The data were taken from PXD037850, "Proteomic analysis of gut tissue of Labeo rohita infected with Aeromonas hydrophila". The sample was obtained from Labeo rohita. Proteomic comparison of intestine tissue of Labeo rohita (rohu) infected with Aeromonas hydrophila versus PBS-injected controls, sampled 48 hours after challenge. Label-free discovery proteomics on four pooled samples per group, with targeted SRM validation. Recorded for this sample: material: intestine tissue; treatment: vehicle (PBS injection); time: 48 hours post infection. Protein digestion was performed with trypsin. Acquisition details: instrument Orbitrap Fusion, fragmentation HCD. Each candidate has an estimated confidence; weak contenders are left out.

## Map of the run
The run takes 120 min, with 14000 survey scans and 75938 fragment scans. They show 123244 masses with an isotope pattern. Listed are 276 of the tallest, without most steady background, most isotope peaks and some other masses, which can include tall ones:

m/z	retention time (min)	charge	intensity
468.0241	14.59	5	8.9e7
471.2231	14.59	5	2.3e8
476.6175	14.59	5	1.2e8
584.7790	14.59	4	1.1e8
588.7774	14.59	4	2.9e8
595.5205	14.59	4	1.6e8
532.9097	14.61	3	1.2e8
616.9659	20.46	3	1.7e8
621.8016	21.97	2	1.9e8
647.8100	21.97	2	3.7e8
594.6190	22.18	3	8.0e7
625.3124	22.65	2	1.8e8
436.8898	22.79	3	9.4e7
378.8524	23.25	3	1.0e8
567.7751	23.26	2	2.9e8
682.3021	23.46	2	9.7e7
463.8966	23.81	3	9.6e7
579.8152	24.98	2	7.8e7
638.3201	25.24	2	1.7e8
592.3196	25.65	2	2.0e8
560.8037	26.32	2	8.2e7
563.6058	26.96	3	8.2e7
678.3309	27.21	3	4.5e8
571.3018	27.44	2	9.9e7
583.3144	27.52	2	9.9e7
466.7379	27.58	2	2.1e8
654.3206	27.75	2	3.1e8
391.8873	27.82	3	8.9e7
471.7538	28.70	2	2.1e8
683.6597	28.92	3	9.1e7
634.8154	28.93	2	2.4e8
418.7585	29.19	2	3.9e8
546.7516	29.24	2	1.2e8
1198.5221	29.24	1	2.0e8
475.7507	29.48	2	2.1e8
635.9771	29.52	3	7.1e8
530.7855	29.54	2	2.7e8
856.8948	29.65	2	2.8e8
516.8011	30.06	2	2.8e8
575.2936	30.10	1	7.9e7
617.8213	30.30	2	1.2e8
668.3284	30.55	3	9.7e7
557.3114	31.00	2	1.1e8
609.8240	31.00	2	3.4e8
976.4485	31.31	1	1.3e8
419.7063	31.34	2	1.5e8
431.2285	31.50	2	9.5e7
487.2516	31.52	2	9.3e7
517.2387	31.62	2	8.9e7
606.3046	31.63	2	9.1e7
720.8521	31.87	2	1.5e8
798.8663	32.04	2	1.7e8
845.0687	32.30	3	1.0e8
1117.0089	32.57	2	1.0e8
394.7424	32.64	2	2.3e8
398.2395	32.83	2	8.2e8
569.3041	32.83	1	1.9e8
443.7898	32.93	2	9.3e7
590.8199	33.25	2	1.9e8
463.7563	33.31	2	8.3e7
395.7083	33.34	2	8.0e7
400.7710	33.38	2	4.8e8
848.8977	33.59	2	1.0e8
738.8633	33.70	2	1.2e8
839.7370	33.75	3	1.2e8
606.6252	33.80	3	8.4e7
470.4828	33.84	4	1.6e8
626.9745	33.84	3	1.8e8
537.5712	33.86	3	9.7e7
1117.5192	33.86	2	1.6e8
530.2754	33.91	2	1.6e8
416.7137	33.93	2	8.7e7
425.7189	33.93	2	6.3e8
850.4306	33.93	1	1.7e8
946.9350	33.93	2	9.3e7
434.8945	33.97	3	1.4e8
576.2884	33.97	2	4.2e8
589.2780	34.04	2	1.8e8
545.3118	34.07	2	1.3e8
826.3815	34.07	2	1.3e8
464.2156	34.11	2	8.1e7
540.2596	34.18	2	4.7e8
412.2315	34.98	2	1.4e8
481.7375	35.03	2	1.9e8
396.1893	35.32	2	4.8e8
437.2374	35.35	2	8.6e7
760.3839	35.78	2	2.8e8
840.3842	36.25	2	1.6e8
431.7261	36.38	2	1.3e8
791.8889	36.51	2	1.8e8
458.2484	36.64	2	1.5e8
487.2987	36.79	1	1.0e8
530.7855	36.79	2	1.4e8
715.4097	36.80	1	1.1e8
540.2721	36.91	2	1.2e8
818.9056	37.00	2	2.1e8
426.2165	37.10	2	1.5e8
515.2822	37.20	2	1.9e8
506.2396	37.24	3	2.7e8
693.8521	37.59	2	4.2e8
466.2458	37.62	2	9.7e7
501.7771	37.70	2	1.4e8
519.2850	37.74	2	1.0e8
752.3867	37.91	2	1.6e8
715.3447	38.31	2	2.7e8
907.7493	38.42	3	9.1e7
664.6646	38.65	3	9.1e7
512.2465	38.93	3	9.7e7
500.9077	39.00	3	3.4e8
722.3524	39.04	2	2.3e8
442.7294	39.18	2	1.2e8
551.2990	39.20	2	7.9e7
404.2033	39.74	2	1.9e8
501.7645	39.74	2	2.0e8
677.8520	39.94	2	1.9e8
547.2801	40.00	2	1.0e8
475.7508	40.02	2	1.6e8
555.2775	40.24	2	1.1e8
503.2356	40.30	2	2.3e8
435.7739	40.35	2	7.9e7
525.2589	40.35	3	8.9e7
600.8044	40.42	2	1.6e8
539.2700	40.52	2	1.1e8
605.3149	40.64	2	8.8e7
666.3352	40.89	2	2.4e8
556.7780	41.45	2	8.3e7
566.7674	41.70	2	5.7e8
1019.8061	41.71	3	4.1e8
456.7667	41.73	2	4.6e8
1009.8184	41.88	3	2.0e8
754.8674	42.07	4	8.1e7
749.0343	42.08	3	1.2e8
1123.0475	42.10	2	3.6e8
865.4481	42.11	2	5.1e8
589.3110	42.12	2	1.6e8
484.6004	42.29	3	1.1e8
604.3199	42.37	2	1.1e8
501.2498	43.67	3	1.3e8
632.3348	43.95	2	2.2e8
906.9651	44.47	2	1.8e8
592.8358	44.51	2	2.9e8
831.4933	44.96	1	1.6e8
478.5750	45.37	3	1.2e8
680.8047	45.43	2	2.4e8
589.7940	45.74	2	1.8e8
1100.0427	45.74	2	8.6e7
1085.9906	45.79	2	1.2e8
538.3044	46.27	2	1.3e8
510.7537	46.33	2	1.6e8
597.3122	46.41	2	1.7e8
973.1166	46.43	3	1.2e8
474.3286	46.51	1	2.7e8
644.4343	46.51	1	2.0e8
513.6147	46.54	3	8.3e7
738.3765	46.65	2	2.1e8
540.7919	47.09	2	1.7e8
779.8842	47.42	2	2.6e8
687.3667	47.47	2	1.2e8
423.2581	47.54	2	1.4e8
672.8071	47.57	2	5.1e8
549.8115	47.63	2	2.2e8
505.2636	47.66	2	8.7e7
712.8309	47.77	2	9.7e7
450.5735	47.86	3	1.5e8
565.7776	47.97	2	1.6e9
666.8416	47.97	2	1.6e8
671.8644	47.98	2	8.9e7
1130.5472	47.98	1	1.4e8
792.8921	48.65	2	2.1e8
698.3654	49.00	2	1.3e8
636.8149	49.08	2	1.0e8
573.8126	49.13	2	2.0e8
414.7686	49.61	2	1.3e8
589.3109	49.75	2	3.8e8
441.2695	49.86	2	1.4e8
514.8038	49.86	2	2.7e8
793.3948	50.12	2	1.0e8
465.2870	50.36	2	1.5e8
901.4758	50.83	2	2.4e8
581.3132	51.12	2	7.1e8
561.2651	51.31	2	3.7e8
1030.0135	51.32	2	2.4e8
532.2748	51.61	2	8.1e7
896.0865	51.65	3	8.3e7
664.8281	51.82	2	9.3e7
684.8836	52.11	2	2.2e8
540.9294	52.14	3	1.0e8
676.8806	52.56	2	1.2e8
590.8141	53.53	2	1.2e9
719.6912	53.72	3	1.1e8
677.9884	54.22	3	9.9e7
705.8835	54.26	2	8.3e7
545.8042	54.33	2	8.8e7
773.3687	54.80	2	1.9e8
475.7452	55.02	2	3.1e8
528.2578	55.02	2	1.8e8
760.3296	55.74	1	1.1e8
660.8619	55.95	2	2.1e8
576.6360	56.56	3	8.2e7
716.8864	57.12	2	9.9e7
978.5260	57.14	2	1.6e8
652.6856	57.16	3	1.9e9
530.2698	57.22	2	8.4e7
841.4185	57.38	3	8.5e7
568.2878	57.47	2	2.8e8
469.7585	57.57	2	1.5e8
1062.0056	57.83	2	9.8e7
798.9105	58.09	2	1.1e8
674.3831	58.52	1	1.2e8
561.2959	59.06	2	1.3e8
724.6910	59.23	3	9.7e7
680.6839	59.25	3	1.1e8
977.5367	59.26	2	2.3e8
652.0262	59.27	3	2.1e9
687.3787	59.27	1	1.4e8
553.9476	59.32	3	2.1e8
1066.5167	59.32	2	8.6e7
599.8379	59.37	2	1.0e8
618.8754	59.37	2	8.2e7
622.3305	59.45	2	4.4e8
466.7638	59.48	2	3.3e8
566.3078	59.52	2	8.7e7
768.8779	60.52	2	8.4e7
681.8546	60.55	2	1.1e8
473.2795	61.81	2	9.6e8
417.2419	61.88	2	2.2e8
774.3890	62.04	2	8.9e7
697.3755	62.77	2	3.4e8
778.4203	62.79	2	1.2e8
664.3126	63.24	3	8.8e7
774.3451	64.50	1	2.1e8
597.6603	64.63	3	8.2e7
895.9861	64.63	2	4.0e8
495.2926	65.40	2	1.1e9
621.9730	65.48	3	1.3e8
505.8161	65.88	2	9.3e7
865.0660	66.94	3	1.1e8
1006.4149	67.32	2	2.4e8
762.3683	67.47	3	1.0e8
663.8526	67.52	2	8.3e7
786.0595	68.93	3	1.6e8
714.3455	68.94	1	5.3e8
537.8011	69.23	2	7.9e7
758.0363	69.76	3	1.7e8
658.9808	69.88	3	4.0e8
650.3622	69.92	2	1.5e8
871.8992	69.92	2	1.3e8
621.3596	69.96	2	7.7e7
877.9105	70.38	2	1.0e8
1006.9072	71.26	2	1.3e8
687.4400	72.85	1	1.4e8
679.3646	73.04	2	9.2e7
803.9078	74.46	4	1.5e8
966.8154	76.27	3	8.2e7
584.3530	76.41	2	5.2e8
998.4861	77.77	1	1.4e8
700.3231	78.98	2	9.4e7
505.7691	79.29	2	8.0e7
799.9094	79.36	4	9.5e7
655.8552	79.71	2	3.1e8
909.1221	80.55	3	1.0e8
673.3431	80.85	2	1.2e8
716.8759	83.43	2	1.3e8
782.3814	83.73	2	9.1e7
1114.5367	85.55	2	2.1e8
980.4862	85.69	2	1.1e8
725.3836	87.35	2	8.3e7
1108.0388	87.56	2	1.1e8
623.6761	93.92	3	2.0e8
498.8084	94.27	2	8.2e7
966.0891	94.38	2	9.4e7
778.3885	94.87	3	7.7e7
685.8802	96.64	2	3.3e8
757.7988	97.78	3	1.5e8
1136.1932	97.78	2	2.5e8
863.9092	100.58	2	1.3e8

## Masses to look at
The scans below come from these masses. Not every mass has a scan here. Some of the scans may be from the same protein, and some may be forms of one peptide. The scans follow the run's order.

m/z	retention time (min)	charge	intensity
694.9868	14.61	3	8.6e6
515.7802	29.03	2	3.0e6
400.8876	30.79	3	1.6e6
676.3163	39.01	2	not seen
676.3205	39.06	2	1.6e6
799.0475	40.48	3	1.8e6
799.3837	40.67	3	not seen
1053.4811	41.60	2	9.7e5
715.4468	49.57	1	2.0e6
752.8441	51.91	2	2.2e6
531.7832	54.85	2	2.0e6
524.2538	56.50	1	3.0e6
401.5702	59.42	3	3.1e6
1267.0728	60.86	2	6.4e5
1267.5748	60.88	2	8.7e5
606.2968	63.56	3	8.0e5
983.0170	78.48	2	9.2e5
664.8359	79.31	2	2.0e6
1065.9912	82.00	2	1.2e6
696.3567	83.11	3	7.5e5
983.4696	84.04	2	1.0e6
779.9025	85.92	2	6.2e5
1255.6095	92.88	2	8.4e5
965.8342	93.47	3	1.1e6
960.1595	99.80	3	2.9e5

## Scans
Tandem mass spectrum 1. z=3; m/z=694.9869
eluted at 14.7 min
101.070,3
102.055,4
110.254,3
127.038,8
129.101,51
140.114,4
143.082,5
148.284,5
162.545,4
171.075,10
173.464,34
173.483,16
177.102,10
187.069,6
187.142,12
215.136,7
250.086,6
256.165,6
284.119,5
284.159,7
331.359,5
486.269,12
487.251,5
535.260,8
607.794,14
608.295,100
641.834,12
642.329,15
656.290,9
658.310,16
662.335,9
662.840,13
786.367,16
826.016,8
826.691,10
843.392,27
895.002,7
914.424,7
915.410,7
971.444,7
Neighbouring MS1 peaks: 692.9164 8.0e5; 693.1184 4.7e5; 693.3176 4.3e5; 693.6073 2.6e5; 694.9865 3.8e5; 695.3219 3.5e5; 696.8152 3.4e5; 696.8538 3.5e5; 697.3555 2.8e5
Top candidate: GGEKPQQGQDSGAGGAGDGQGPK
Confidence: very likely, 90%
From: Bifunctional glutamate/proline--tRNA ligase (H4Q32_011276, A0ABQ8LV66)
Fragment matches: 101.070: imm(Q); 102.055: imm(E); 129.101: y1-H2O; 284.159: y3-NH3; 486.269: y5; 658.310: y7; 786.367: y9; 843.392: y10; 914.424: y11; 971.444: y12

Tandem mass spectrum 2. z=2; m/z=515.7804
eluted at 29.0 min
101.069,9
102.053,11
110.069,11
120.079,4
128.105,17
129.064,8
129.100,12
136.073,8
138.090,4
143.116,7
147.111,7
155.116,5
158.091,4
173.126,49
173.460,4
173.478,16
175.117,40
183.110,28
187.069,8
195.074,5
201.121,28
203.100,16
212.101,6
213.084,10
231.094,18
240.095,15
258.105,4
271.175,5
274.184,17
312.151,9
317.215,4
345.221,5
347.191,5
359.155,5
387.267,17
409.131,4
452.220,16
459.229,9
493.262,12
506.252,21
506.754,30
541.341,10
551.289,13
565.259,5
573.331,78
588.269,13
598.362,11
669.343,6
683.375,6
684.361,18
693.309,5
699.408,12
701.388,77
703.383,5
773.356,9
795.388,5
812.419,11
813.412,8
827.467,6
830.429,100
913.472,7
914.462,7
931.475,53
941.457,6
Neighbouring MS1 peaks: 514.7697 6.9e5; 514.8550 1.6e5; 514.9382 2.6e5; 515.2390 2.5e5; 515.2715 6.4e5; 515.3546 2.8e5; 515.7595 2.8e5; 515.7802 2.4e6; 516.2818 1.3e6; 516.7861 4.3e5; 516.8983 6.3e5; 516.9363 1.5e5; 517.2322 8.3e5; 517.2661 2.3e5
Top candidate: VTEQGEIVR
Confidence: near certain, 99%
From: Bifunctional glutamate/proline--tRNA ligase (H4Q32_011276, A0ABQ8LV66)
Fragment matches: 101.069: imm(Q); 102.053: imm(E); 158.091: y1-NH3; 173.126: a2; 175.117: y1; 183.110: b2-H2O; 187.069: int(GE); 201.121: b2; 203.100: int(TE-CO); 213.084: int(TE-H2O); 231.094: int(TE); 240.095: int(EQ-H2O); 258.105: int(EQ); 274.184: y2; 312.151: b3-H2O; 359.155: int(TEQ); 387.267: y3; 573.331: y5; 683.375: y6-H2O; 684.361: y6-NH3; 701.388: y6; 812.419: y7-H2O; 830.429: y7; 913.472: y8-H2O; 931.475: y8
Probably mixed in: RGSTGEQGATGPVGLR, charge 3, m/z 514.94; its peaks: 345.221: y3; 459.229: b5; 541.341: y5; 588.269: b6; 598.362: y6; 699.408: y7; 827.467: y9

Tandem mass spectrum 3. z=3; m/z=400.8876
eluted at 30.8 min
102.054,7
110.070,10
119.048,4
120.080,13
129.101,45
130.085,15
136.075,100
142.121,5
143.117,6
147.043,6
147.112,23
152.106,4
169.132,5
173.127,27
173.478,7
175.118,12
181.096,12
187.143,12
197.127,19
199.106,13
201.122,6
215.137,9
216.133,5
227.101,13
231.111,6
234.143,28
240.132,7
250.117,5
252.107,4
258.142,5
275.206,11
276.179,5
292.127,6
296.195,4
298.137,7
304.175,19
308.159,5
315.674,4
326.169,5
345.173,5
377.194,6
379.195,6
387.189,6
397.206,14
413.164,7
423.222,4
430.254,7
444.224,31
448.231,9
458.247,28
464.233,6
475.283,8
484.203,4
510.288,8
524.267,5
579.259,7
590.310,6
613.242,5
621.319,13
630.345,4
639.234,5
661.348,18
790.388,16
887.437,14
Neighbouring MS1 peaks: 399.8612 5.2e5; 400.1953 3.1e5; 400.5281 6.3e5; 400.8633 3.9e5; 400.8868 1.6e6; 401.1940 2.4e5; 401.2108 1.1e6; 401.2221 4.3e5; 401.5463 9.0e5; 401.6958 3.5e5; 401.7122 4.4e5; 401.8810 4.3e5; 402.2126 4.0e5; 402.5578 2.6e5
Top candidate: LTVPEADAEKK
Confidence: near certain, 99%
From: Bifunctional glutamate/proline--tRNA ligase (H4Q32_011276, A0ABQ8LV66)
Fragment matches: 102.054: imm(E); 129.101: y1-H2O; 130.085: y1-NH3; 147.112: y1; 187.143: a2; 197.127: b2-H2O; 215.137: b2; 275.206: y2; 296.195: b3-H2O; 298.137: int(PEA); 308.159: int(VPE-H2O); 326.169: int(VPE); 397.206: int(VPEA); 413.164: int(PEAD); 444.224: y8²⁺; 475.283: y4; 484.203: int(PEADA); 590.310: y5; 613.242: int(PEADAE); 661.348: y6; 790.388: y7; 887.437: y8

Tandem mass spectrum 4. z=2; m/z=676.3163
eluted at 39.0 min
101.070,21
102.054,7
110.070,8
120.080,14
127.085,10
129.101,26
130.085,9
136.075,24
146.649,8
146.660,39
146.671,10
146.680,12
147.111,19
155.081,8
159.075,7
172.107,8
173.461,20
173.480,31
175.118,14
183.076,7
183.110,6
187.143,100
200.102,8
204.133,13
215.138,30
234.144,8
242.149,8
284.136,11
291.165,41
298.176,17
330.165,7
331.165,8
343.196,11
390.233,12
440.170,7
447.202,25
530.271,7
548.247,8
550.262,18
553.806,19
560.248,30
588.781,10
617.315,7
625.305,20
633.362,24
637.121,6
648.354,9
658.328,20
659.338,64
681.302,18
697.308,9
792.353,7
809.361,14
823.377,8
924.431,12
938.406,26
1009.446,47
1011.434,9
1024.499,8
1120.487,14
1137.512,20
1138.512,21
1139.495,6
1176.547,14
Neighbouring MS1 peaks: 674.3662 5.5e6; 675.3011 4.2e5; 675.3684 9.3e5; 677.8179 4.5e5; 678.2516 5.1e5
Top candidate: TLQAEQMC[+57.0215]VSGK
Confidence: very likely, 90%
From: Bifunctional glutamate/proline--tRNA ligase (H4Q32_011276, A0ABQ8LV66)
Fragment matches: 101.070: imm(Q); 102.054: imm(E); 129.101: y1-H2O; 130.085: y1-NH3; 147.111: y1; 187.143: a2; 204.133: y2; 215.138: b2; 291.165: y3; 343.196: b3; 390.233: y4; 550.262: y5; 560.248: y10-H2O²⁺; 681.302: y6; 809.361: y7; 938.406: y8; 1009.446: y9

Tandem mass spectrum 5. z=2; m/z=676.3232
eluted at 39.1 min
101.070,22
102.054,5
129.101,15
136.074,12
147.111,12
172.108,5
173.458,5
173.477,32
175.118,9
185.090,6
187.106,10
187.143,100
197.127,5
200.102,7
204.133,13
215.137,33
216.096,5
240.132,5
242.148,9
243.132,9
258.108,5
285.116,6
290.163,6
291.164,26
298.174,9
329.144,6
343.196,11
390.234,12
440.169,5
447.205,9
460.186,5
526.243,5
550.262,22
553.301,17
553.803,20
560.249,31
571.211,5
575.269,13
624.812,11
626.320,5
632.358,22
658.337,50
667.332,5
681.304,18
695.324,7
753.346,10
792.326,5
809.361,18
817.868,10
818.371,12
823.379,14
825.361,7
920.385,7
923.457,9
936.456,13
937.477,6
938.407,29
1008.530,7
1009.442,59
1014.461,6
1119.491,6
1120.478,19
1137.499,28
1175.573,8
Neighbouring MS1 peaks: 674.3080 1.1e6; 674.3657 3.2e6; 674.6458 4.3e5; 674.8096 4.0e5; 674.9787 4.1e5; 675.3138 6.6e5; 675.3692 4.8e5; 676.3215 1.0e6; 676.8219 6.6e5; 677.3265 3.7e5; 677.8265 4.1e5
The same precursor as scan 4 and at about the same time. Recurring here: scan 4's y2, y3, y4, y5, y6, y7, y8 and y9.
Top candidate: TLQAEQMC[+57.0215]VSGK
Confidence: near certain, 99%
From: Bifunctional glutamate/proline--tRNA ligase (H4Q32_011276, A0ABQ8LV66)
Fragment matches: 101.070: imm(Q); 102.054: imm(E); 129.101: y1-H2O; 147.111: y1; 172.108: int(QA-CO); 187.106: y2-NH3; 187.143: a2; 197.127: b2-H2O; 200.102: int(QA); 204.133: y2; 215.137: b2; 242.148: int(LQ); 258.108: int(EQ); 291.164: y3; 329.144: int(QAE); 343.196: b3; 390.234: y4; 460.186: int(AEQM); 526.243: b5-NH3; 550.262: y5; 560.249: y10-H2O²⁺; 681.304: y6; 792.326: y7-NH3; 809.361: y7; 920.385: y8-H2O; 938.407: y8; 1009.442: y9; 1119.491: y10-H2O; 1120.478: y10-NH3; 1137.499: y10

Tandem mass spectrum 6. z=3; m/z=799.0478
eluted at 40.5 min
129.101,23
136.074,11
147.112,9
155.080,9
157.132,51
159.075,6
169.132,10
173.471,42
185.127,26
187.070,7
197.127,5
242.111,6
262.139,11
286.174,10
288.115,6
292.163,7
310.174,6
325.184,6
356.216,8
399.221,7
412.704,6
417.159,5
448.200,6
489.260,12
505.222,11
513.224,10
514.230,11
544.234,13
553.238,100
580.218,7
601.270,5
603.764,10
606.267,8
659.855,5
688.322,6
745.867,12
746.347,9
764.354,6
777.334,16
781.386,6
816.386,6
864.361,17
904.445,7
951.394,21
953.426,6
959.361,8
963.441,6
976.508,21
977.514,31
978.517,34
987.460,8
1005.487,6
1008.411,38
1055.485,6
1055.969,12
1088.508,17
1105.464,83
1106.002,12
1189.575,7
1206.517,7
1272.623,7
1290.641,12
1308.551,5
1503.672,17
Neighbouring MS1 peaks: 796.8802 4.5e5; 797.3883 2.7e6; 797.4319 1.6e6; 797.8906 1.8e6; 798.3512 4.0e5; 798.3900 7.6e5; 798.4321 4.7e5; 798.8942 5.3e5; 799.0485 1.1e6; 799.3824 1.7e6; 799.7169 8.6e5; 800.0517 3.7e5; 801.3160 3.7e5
Top candidate: ALTGEEYKPVTTPGSSGNTGGEDK
Confidence: near certain, 99%
From: Bifunctional glutamate/proline--tRNA ligase (H4Q32_011276, A0ABQ8LV66)
Fragment matches: 129.101: y1-H2O; 136.074: imm(Y); 147.112: y1; 155.080: int(PG); 157.132: a2; 159.075: int(TG); 169.132: int(PV-CO); 185.127: b2; 187.070: int(GE); 197.127: int(PV); 242.111: int(PGS); 262.139: y2; 286.174: b3; 288.115: int(TGE); 292.163: int(YK); 325.184: b4-H2O; 399.221: int(PVTT); 417.159: int(TGEE); 448.200: y4; 505.222: y5; 544.234: y12-H2O²⁺; 553.238: y12²⁺; 601.270: b6; 603.764: y13²⁺; 606.267: y6; 764.354: b7; 777.334: y8; 816.386: y17²⁺; 864.361: y9; 951.394: y10; 953.426: y19-H2O²⁺; 1008.411: y11; 1055.485: y21²⁺; 1105.464: y12; 1106.002: y22²⁺; 1206.517: y13; 1272.623: b12-H2O; 1290.641: b12; 1503.672: y16

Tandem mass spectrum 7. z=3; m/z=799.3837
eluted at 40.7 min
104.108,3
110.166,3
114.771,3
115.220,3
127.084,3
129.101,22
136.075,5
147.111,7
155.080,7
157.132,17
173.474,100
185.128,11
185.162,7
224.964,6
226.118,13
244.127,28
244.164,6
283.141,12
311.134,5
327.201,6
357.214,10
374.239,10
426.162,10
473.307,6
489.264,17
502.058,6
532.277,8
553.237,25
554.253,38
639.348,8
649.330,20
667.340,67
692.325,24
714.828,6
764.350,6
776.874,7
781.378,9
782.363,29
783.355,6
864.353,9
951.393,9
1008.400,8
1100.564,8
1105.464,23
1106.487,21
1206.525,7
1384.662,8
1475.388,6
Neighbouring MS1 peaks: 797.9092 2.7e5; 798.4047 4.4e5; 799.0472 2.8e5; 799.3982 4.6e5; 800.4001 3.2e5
Top candidate: ALTGEEYKPVTTPGSSGNTGGEDK selected as M+1
Confidence: very likely, 90%
From: Bifunctional glutamate/proline--tRNA ligase (H4Q32_011276, A0ABQ8LV66)
Fragment matches: 129.101: y1-H2O; 136.075: imm(Y); 147.111: y1; 157.132: a2; 185.128: b2; 244.127: y2-H2O; 553.237: y12²⁺; 764.350: b7; 864.353: y9; 951.393: y10; 1008.400: y11; 1105.464: y12; 1206.525: y13

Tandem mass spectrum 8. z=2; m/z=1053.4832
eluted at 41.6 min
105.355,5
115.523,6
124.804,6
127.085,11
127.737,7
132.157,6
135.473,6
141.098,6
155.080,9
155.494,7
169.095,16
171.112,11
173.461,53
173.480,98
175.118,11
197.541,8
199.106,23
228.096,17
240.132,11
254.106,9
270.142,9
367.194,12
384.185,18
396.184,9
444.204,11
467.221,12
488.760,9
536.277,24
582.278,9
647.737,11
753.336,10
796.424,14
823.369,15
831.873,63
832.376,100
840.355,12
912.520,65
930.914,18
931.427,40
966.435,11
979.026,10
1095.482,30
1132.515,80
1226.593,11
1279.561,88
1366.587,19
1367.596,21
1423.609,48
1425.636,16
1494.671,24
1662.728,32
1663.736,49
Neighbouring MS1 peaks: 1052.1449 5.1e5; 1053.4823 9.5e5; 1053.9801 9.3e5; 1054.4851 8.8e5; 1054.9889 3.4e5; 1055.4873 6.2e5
Top candidate: SSAPTPAAGSPSPASSGC[+57.0215]PYTR
Confidence: near certain, 99%
From: Bifunctional glutamate/proline--tRNA ligase (H4Q32_011276, A0ABQ8LV66)
Fragment matches: 175.118: y1; 228.096: b3-H2O; 240.132: int(PAA); 270.142: int(APT); 367.194: int(APTP); 384.185: int(PAAGS); 444.204: b5; 536.277: y4; 753.336: y6; 823.369: y17-NH3²⁺; 831.873: y17²⁺; 832.376: y17²⁺ isotope; 840.355: y7; 930.914: y19²⁺; 966.435: y20²⁺; 1095.482: y10; 1279.561: y12; 1366.587: y13; 1367.596: y13 isotope; 1423.609: y14; 1494.671: y15; 1662.728: y17; 1663.736: y17 isotope

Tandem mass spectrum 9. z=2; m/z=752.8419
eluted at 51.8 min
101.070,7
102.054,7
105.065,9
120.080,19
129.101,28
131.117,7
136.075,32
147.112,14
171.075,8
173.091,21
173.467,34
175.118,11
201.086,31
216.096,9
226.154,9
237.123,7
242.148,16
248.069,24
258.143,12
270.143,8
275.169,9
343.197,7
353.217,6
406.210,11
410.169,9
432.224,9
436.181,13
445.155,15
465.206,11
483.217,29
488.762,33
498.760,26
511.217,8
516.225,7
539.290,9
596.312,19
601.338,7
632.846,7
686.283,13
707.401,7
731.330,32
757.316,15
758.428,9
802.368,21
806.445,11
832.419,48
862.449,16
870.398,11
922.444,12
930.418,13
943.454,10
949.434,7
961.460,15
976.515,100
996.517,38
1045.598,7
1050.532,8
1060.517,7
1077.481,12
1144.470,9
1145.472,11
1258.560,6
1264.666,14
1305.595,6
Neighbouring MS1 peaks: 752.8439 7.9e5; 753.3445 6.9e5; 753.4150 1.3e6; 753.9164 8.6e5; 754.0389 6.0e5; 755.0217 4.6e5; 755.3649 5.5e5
Top candidate: AEEDVEPESIMQK
Confidence: very likely, 90%
From: Drebrin-like protein (H4Q32_006931, A0ABQ8MEM0)
Fragment matches: 101.070: imm(Q); 102.054: imm(E); 129.101: y1-H2O; 147.112: y1; 173.091: a2; 201.086: b2; 258.143: y2-NH3; 275.169: y2; 406.210: y3; 445.155: b4; 832.419: y7; 943.454: y8-H2O; 961.460: y8; 1060.517: y9

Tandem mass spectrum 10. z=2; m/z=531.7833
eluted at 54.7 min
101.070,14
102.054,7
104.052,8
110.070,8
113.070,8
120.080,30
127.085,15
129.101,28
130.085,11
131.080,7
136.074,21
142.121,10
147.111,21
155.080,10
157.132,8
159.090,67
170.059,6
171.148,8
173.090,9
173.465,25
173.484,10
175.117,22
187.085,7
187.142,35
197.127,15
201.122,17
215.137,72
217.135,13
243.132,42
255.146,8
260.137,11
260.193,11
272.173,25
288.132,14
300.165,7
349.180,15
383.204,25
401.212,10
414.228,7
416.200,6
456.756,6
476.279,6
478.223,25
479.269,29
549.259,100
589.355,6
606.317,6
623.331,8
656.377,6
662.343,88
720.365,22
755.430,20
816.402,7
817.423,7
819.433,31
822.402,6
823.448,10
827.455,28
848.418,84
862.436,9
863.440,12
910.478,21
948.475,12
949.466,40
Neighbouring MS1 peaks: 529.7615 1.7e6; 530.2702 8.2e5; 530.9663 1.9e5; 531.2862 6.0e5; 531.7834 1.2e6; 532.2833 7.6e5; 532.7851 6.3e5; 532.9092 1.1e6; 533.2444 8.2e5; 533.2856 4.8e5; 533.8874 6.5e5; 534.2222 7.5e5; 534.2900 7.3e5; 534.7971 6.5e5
Top candidate: ITWLAESSR
Confidence: near certain, 99%
From: Bifunctional glutamate/proline--tRNA ligase (H4Q32_011276, A0ABQ8LV66)
Fragment matches: 102.054: imm(E); 159.090: imm(W); 175.117: y1; 187.142: a2; 197.127: b2-H2O; 215.137: b2; 260.137: int(TW-CO); 288.132: int(TW); 349.180: y3; 383.204: b3-H2O; 401.212: b3; 416.200: y7-NH3²⁺; 478.223: y4; 549.259: y5; 662.343: y6; 848.418: y7; 949.466: y8

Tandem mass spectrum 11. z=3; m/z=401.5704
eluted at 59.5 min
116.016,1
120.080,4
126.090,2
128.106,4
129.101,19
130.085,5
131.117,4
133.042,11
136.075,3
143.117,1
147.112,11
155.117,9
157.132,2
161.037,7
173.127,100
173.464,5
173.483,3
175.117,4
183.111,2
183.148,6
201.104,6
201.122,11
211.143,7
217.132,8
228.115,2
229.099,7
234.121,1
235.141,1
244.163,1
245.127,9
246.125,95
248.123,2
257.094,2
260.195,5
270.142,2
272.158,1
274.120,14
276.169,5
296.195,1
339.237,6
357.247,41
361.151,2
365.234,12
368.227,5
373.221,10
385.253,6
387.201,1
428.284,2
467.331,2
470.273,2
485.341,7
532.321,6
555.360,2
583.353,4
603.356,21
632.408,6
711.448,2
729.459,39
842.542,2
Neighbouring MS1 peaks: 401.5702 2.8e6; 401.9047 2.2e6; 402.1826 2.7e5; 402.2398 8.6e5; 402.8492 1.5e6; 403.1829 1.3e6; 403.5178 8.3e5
Top candidate: SLC[+57.0215]IPFKPLK
Confidence: near certain, 99%
From: Bifunctional glutamate/proline--tRNA ligase (H4Q32_011276, A0ABQ8LV66)
Fragment matches: 120.080: imm(F); 129.101: y1-H2O; 130.085: y1-NH3; 133.042: imm(C(cam)); 147.112: y1; 173.127: a2; 183.111: b2-H2O; 183.148: int(IP-CO); 201.122: b2; 211.143: int(IP); 217.132: int(PF-CO); 245.127: int(PF); 246.125: int(LC[+57.0215]-CO); 260.195: y2; 274.120: int(LC[+57.0215]); 276.169: int(FK); 339.237: y3-H2O; 357.247: y3; 361.151: b3; 365.234: y6²⁺; 373.221: int(PFK); 387.201: int(LC[+57.0215]I); 467.331: y4-H2O; 470.273: int(PFKP); 485.341: y4; 583.353: int(PFKPL); 632.408: y5; 729.459: y6; 842.542: y7

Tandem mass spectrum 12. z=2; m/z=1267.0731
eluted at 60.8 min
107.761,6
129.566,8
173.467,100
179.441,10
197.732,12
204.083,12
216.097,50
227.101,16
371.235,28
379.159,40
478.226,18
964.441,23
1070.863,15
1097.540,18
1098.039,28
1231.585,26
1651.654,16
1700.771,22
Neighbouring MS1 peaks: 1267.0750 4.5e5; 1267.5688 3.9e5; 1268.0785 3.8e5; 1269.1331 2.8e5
Top candidate: SQYVEPEPENEPEYEDVQPVR
Confidence: very likely, 90%
From: Drebrin-like protein (H4Q32_006931, A0ABQ8MEM0)
Fragment matches: 216.097: b2; 227.101: int(EP); 371.235: y3; 379.159: b3; 478.226: b4; 1231.585: y10; 1700.771: y14

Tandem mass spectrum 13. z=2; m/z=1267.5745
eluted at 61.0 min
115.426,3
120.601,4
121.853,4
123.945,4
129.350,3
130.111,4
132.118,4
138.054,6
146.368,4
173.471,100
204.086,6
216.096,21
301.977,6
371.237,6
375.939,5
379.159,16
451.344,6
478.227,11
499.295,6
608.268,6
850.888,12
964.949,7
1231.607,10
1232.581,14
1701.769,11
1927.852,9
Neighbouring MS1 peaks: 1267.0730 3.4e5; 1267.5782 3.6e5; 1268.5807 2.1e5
Top candidate: SQYVEPEPENEPEYEDVQPVR selected as M+1
Confidence: very likely, 85%
Other candidates: something else (long shot, 15%)
From: Drebrin-like protein (H4Q32_006931, A0ABQ8MEM0)
Fragment matches: 216.096: b2; 371.237: y3; 379.159: b3; 478.227: b4; 499.295: y4; 850.888: y14²⁺

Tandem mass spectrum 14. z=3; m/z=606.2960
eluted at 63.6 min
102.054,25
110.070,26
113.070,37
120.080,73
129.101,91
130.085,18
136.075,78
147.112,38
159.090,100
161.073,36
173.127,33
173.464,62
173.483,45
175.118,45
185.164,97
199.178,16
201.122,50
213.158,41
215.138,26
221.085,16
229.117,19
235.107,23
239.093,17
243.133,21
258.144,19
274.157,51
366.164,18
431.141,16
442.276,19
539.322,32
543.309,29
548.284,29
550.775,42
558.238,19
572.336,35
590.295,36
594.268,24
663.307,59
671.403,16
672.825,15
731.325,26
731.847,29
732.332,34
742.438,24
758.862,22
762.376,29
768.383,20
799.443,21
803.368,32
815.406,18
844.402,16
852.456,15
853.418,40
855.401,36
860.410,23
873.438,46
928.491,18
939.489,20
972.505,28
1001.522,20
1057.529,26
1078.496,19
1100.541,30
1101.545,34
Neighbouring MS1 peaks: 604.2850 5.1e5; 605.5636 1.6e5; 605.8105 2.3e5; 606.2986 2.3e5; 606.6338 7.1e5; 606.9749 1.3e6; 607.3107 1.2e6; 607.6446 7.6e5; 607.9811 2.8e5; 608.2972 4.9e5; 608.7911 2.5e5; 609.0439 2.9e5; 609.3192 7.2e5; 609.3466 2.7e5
Top candidate: TTAKDQDLEPGAPSMGAK
Confidence: likely, 80%
Other candidates: something else (long shot, 20%)
From: Bifunctional glutamate/proline--tRNA ligase (H4Q32_011276, A0ABQ8LV66), if the peptide is right
Fragment matches: 102.054: imm(E); 129.101: y1-H2O; 130.085: y1-NH3; 147.112: y1; 201.122: y2-NH3; 258.144: y3-NH3; 590.295: y6; 815.406: y9; 873.438: b8; 1057.529: y11

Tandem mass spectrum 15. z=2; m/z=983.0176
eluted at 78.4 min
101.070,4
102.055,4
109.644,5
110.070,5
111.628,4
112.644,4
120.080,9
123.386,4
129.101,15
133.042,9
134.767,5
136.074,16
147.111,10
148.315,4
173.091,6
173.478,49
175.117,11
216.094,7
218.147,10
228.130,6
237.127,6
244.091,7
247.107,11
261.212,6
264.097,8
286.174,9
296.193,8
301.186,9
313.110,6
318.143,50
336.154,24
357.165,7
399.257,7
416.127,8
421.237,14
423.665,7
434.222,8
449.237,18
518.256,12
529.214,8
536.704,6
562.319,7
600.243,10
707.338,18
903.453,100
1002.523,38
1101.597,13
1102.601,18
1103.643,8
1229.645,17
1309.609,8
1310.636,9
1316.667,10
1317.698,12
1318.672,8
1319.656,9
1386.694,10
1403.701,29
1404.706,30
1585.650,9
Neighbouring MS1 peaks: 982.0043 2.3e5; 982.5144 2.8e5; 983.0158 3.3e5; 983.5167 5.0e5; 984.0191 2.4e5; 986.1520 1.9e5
Top candidate: YTALLSSQVVPVC[+57.0215]ISEAK
Confidence: near certain, 99%
From: Bifunctional glutamate/proline--tRNA ligase (H4Q32_011276, A0ABQ8LV66)
Fragment matches: 101.070: imm(Q); 102.055: imm(E); 129.101: y1-H2O; 133.042: imm(C(cam)); 136.074: imm(Y); 147.111: y1; 173.091: int(TA); 216.094: int(SQ); 218.147: y2; 237.127: a2; 247.107: b2-H2O; 286.174: int(TAL); 296.193: int(VVP); 318.143: b3-H2O; 336.154: b3; 399.257: int(TALL); 434.222: y4; 449.237: b4; 562.319: b5; 707.338: y6; 903.453: y8; 1002.523: y9; 1101.597: y10; 1229.645: y11; 1316.667: y12; 1386.694: y13-NH3; 1403.701: y13; 1404.706: y13 isotope

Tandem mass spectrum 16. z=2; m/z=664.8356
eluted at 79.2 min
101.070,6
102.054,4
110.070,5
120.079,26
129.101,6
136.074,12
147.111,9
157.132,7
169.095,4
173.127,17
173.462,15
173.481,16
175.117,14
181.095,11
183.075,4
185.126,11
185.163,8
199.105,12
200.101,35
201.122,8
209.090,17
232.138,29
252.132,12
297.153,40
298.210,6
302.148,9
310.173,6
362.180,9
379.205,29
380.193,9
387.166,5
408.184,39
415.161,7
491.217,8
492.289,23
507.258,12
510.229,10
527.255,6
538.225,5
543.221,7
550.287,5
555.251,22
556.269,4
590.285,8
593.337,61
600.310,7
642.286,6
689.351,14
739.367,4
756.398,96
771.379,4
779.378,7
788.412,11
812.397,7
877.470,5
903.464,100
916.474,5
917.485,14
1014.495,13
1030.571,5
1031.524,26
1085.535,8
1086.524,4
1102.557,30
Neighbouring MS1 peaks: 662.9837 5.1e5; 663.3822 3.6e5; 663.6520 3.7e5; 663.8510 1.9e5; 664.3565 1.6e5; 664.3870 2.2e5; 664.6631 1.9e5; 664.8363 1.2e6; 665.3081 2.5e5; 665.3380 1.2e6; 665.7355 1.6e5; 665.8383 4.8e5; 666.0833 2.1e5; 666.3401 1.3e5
Top candidate: EPAQFYTLFGR
Confidence: near certain, 99%
From: Bifunctional glutamate/proline--tRNA ligase (H4Q32_011276, A0ABQ8LV66)
Fragment matches: 101.070: imm(Q); 102.054: a1; 120.079: imm(F); 136.074: imm(Y); 169.095: int(PA); 175.117: y1; 199.105: a2; 200.101: int(AQ); 209.090: b2-H2O; 232.138: y2; 297.153: int(PAQ); 362.180: y3-NH3; 379.205: y3; 408.184: b4-H2O; 492.289: y4; 507.258: y8-H2O²⁺; 510.229: int(AQFY); 555.251: b5-H2O; 593.337: y5; 600.310: y10²⁺; 739.367: y6-NH3; 756.398: y6; 903.464: y7; 1014.495: y8-NH3; 1031.524: y8; 1085.535: y9-NH3; 1102.557: y9

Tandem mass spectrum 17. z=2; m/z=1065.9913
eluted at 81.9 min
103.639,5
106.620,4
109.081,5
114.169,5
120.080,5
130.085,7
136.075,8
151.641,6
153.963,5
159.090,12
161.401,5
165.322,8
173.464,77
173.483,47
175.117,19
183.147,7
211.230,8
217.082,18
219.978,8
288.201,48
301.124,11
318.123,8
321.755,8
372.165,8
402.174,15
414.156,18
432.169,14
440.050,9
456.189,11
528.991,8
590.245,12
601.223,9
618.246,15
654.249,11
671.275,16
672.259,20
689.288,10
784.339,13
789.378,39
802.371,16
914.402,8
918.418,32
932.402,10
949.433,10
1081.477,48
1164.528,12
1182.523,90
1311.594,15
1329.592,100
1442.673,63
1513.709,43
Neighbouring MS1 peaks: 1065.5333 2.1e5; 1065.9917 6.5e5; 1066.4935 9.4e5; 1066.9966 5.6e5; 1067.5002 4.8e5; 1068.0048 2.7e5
Top candidate: SETNWALFTYEGNTNDIR
Confidence: near certain, 99%
From: Drebrin-like protein (H4Q32_006931, A0ABQ8MEM0)
Fragment matches: 120.080: imm(F); 136.075: imm(Y); 159.090: imm(W); 175.117: y1; 217.082: b2; 288.201: y2; 301.124: int(NW); 318.123: b3; 372.165: int(NWA); 402.174: int(TNW); 414.156: b4-H2O; 432.169: b4; 601.223: b5-NH3; 618.246: b5; 671.275: b6-H2O; 672.259: b6-NH3; 689.288: b6; 789.378: y7; 802.371: b7; 918.418: y8; 932.402: b8-NH3; 949.433: b8; 1081.477: y9; 1164.528: y10-H2O; 1182.523: y10; 1311.594: y11-H2O; 1329.592: y11; 1442.673: y12; 1513.709: y13

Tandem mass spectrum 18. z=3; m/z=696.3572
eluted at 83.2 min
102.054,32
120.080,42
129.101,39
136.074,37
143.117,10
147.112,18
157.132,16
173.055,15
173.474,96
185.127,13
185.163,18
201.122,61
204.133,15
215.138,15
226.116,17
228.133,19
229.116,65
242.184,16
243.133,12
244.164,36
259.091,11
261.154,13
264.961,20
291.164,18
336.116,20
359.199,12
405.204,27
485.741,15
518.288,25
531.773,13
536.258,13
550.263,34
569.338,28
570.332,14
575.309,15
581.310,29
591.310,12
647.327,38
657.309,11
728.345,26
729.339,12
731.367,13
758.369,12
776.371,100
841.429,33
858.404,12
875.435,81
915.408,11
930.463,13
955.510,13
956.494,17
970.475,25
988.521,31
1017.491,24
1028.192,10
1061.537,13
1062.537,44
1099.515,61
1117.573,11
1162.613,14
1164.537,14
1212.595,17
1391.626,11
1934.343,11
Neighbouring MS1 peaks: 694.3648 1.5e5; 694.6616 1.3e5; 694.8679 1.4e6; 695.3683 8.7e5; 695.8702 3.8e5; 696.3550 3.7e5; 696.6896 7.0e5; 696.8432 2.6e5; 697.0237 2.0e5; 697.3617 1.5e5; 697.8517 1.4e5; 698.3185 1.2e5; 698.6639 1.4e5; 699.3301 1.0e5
Top candidate: LAEKGDGGLEELVEELNSGK
Confidence: near certain, 99%
From: Drebrin-like protein (H4Q32_006931, A0ABQ8MEM0)
Fragment matches: 102.054: imm(E); 129.101: y1-H2O; 147.112: y1; 157.132: a2; 185.127: b2; 204.133: y2; 228.133: int(GGL); 291.164: y3; 405.204: y4; 485.741: b10²⁺; 518.288: y5; 550.263: b11²⁺; 647.327: y6; 728.345: b8; 758.369: y7-H2O; 776.371: y7; 841.429: b9; 858.404: y8-NH3; 875.435: y8; 970.475: b10; 988.521: y9; 1099.515: b11; 1117.573: y10; 1212.595: b12

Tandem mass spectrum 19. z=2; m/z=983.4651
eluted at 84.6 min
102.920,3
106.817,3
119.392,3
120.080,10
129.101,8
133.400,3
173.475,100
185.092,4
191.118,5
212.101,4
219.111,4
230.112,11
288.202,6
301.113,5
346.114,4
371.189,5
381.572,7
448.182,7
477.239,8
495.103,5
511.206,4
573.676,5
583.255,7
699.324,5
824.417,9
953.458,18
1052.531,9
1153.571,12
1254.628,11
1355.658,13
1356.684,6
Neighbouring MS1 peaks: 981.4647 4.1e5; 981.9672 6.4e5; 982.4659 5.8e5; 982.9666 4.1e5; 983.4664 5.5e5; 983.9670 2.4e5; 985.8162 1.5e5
Top candidate: FAGGDYTTTVEAYISASGR
Confidence: near certain, 99%
From: Bifunctional glutamate/proline--tRNA ligase (H4Q32_011276, A0ABQ8LV66)
Fragment matches: 120.080: imm(F); 191.118: a2; 219.111: b2; 301.113: int(AGGD); 448.182: b5; 477.239: y5; 824.417: y8; 953.458: y9; 1052.531: y10; 1153.571: y11; 1254.628: y12; 1355.658: y13

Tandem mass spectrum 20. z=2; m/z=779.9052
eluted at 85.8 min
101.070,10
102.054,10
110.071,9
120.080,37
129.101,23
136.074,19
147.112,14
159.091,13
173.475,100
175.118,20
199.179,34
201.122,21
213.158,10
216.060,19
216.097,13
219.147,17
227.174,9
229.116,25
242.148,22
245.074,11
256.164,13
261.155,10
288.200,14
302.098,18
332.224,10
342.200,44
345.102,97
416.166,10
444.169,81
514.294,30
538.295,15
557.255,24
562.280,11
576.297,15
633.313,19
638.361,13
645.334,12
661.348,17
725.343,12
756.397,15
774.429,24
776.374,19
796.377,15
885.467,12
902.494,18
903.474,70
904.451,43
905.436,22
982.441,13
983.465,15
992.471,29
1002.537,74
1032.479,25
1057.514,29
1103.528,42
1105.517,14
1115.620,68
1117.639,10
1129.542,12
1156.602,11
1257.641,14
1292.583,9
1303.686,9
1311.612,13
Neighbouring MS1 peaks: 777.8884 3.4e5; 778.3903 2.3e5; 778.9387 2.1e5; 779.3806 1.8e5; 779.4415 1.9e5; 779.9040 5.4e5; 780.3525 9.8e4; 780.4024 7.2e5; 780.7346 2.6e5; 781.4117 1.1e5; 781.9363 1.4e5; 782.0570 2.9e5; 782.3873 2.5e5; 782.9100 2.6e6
Top candidate: LDLIAQQMMPEIR selected as M+1
Confidence: very likely, 85%
Other candidates: something else (long shot, 15%)
From: adenosine deaminase (H4Q32_021892, A0ABQ8MUJ6)
Fragment matches: 101.070: imm(Q); 102.054: imm(E); 175.118: y1; 201.122: a2; 229.116: b2; 288.200: y2; 342.200: b3; 514.294: y4; 645.334: y5; 776.374: y6; 1032.479: y8; 1103.528: y9

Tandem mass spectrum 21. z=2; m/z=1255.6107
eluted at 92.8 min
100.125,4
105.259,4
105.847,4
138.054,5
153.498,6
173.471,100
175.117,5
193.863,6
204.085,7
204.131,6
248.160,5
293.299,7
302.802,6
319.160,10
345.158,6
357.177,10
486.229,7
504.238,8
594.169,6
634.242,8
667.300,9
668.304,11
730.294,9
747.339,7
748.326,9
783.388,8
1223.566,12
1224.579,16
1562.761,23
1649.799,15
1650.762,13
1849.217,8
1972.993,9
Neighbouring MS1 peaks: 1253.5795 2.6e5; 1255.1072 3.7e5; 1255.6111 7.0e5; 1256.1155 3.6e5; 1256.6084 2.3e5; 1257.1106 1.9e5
Top candidate: IDQENFLSPEISGGIELYNADGK selected as M+1
Confidence: very likely, 90%
From: adenosine deaminase (H4Q32_021892, A0ABQ8MUJ6)
Fragment matches: 204.131: y2; 319.160: y3; 357.177: b3; 486.229: y5-H2O; 504.238: y5; 667.300: y6; 668.304: y6 isotope; 730.294: b6-NH3; 747.339: b6; 1223.566: y12; 1224.579: y12 isotope; 1562.761: y15; 1649.799: y16

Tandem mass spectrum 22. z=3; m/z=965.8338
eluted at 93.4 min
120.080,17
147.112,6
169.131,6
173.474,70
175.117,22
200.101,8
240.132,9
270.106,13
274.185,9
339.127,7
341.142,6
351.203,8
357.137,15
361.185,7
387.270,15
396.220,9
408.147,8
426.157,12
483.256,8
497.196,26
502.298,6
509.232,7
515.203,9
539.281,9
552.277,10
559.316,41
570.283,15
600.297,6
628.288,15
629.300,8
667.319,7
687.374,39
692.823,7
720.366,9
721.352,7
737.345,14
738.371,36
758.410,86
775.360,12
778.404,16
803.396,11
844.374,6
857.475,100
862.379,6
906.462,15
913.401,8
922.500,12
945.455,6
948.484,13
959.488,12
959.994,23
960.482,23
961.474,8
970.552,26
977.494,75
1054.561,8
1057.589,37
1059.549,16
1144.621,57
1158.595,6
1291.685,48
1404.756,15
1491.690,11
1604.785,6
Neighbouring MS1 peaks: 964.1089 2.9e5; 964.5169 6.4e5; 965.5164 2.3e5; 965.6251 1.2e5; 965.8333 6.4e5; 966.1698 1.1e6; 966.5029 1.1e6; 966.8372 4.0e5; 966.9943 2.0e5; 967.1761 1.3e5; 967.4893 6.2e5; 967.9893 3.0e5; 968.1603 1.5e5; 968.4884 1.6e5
Top candidate: QAPVSSPAPAAPGDSSALFSSIVAQGDLVR
Confidence: near certain, 99%
From: Bifunctional glutamate/proline--tRNA ligase (H4Q32_011276, A0ABQ8LV66)
Fragment matches: 120.080: imm(F); 175.117: y1; 200.101: b2; 240.132: int(APA); 270.106: int(PGD); 274.185: y2; 341.142: int(APGD); 357.137: int(PGDS); 387.270: y3; 396.220: b4; 483.256: b5; 502.298: y4; 509.232: int(PAAPGD); 515.203: int(PGDSSA); 539.281: int(PVSSPA); 552.277: b6-H2O; 559.316: y5; 570.283: b6; 687.374: y6; 720.366: b8-H2O; 721.352: b8-NH3; 738.371: b8; 758.410: y7; 857.475: y8; 906.462: b10; 959.488: b11-H2O; 959.994: y19²⁺; 960.482: b11-NH3; 970.552: y9; 977.494: b11; 1057.589: y10; 1144.621: y11; 1291.685: y12; 1404.756: y13; 1491.690: b17; 1604.785: b18

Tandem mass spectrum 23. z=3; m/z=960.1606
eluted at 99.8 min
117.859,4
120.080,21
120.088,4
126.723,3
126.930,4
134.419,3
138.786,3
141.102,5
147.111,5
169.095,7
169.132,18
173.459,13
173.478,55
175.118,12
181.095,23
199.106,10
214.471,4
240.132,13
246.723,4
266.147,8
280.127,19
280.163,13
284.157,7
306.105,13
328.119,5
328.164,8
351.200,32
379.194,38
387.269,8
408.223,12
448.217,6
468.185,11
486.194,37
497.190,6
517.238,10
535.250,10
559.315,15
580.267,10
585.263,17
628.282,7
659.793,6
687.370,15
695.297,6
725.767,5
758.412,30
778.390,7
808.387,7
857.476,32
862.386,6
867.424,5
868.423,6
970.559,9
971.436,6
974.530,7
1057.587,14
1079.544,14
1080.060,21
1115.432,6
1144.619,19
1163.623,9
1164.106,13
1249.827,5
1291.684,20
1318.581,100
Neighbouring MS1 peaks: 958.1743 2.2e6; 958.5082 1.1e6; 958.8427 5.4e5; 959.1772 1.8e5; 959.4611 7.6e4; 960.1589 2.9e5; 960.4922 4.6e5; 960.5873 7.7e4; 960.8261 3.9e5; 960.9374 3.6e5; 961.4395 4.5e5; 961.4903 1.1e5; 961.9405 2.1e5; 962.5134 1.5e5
Relative to scan 22, this peptide measures about 17.02 Da lighter. Recurring here: that scan's y5, y6, y7, y8, y9, y10, y11 and y12. Shifted by that mass: that scan's b4 to 379.194.
Top candidate: [-17.0265]-QAPVSSPAPAAPGDSSALFSSIVAQGDLVR
Confidence: very likely, 90%
From: Bifunctional glutamate/proline--tRNA ligase (H4Q32_011276, A0ABQ8LV66)
Fragment matches: 120.080: imm(F); 175.118: y1; 240.132: int(APA); 266.147: int(PAP); 280.127: b3; 280.163: y5²⁺; 284.157: int(PVS); 351.200: a4; 379.194: b4; 387.269: y3; 408.223: int(PAPAA); 448.217: b5-H2O; 535.250: b6-H2O; 559.315: y5; 687.370: y6; 758.412: y7; 857.476: y8; 970.559: y9; 1057.587: y10; 1079.544: y22²⁺; 1144.619: y11; 1291.684: y12

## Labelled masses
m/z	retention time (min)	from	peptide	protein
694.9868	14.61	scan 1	GGEKPQQGQDSGAGGAGDGQGPK	Bifunctional glutamate/proline--tRNA ligase (A0ABQ8LV66)
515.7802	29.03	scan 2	VTEQGEIVR	Bifunctional glutamate/proline--tRNA ligase (A0ABQ8LV66)
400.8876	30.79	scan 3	LTVPEADAEKK	Bifunctional glutamate/proline--tRNA ligase (A0ABQ8LV66)
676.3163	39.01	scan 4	TLQAEQMC[+57.0215]VSGK	Bifunctional glutamate/proline--tRNA ligase (A0ABQ8LV66)
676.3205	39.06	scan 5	TLQAEQMC[+57.0215]VSGK	Bifunctional glutamate/proline--tRNA ligase (A0ABQ8LV66)
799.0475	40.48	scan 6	ALTGEEYKPVTTPGSSGNTGGEDK	Bifunctional glutamate/proline--tRNA ligase (A0ABQ8LV66)
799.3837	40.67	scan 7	ALTGEEYKPVTTPGSSGNTGGEDK selected as M+1	Bifunctional glutamate/proline--tRNA ligase (A0ABQ8LV66)
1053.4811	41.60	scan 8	SSAPTPAAGSPSPASSGC[+57.0215]PYTR	Bifunctional glutamate/proline--tRNA ligase (A0ABQ8LV66)
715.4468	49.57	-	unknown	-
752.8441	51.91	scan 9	AEEDVEPESIMQK	Drebrin-like protein (A0ABQ8MEM0)
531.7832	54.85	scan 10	ITWLAESSR	Bifunctional glutamate/proline--tRNA ligase (A0ABQ8LV66)
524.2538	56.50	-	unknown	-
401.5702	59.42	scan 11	SLC[+57.0215]IPFKPLK	Bifunctional glutamate/proline--tRNA ligase (A0ABQ8LV66)
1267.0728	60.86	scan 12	SQYVEPEPENEPEYEDVQPVR	Drebrin-like protein (A0ABQ8MEM0)
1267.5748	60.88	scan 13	SQYVEPEPENEPEYEDVQPVR selected as M+1	Drebrin-like protein (A0ABQ8MEM0)
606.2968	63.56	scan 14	TTAKDQDLEPGAPSMGAK (uncertain)	Bifunctional glutamate/proline--tRNA ligase (A0ABQ8LV66), if the peptide is right
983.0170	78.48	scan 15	YTALLSSQVVPVC[+57.0215]ISEAK	Bifunctional glutamate/proline--tRNA ligase (A0ABQ8LV66)
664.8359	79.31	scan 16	EPAQFYTLFGR	Bifunctional glutamate/proline--tRNA ligase (A0ABQ8LV66)
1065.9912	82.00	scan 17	SETNWALFTYEGNTNDIR	Drebrin-like protein (A0ABQ8MEM0)
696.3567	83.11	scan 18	LAEKGDGGLEELVEELNSGK	Drebrin-like protein (A0ABQ8MEM0)
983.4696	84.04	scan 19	FAGGDYTTTVEAYISASGR	Bifunctional glutamate/proline--tRNA ligase (A0ABQ8LV66)
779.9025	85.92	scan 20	LDLIAQQMMPEIR selected as M+1	adenosine deaminase (A0ABQ8MUJ6)
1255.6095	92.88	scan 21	IDQENFLSPEISGGIELYNADGK selected as M+1	adenosine deaminase (A0ABQ8MUJ6)
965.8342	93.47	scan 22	QAPVSSPAPAAPGDSSALFSSIVAQGDLVR	Bifunctional glutamate/proline--tRNA ligase (A0ABQ8LV66)
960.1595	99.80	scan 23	[-17.0265]-QAPVSSPAPAAPGDSSALFSSIVAQGDLVR	Bifunctional glutamate/proline--tRNA ligase (A0ABQ8LV66)

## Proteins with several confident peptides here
- Scans 1, 2, 3, 4, 5, 6, 7, 8, 10, 11, 15, 16, 19, 22 and 23: 12 peptides of Bifunctional glutamate/proline--tRNA ligase (H4Q32_011276, A0ABQ8LV66). These scans cover residues 511-528, 611-619, 744-773, 822-852, 1114-1137, 1161-1183, 1390-1408, 1564-1574 and 1652-1684 of its 1686 residues. Scan 14 may belong here too.
- Scans 9, 12, 13, 17 and 18: 4 peptides of Drebrin-like protein (H4Q32_006931, A0ABQ8MEM0). These scans cover residues 24-61, 119-131 and 288-308 of its 525 residues.
- Scans 20 and 21: 2 peptides of adenosine deaminase (H4Q32_021892, A0ABQ8MUJ6). These scans cover residues 167-189 and 200-212 of its 700 residues.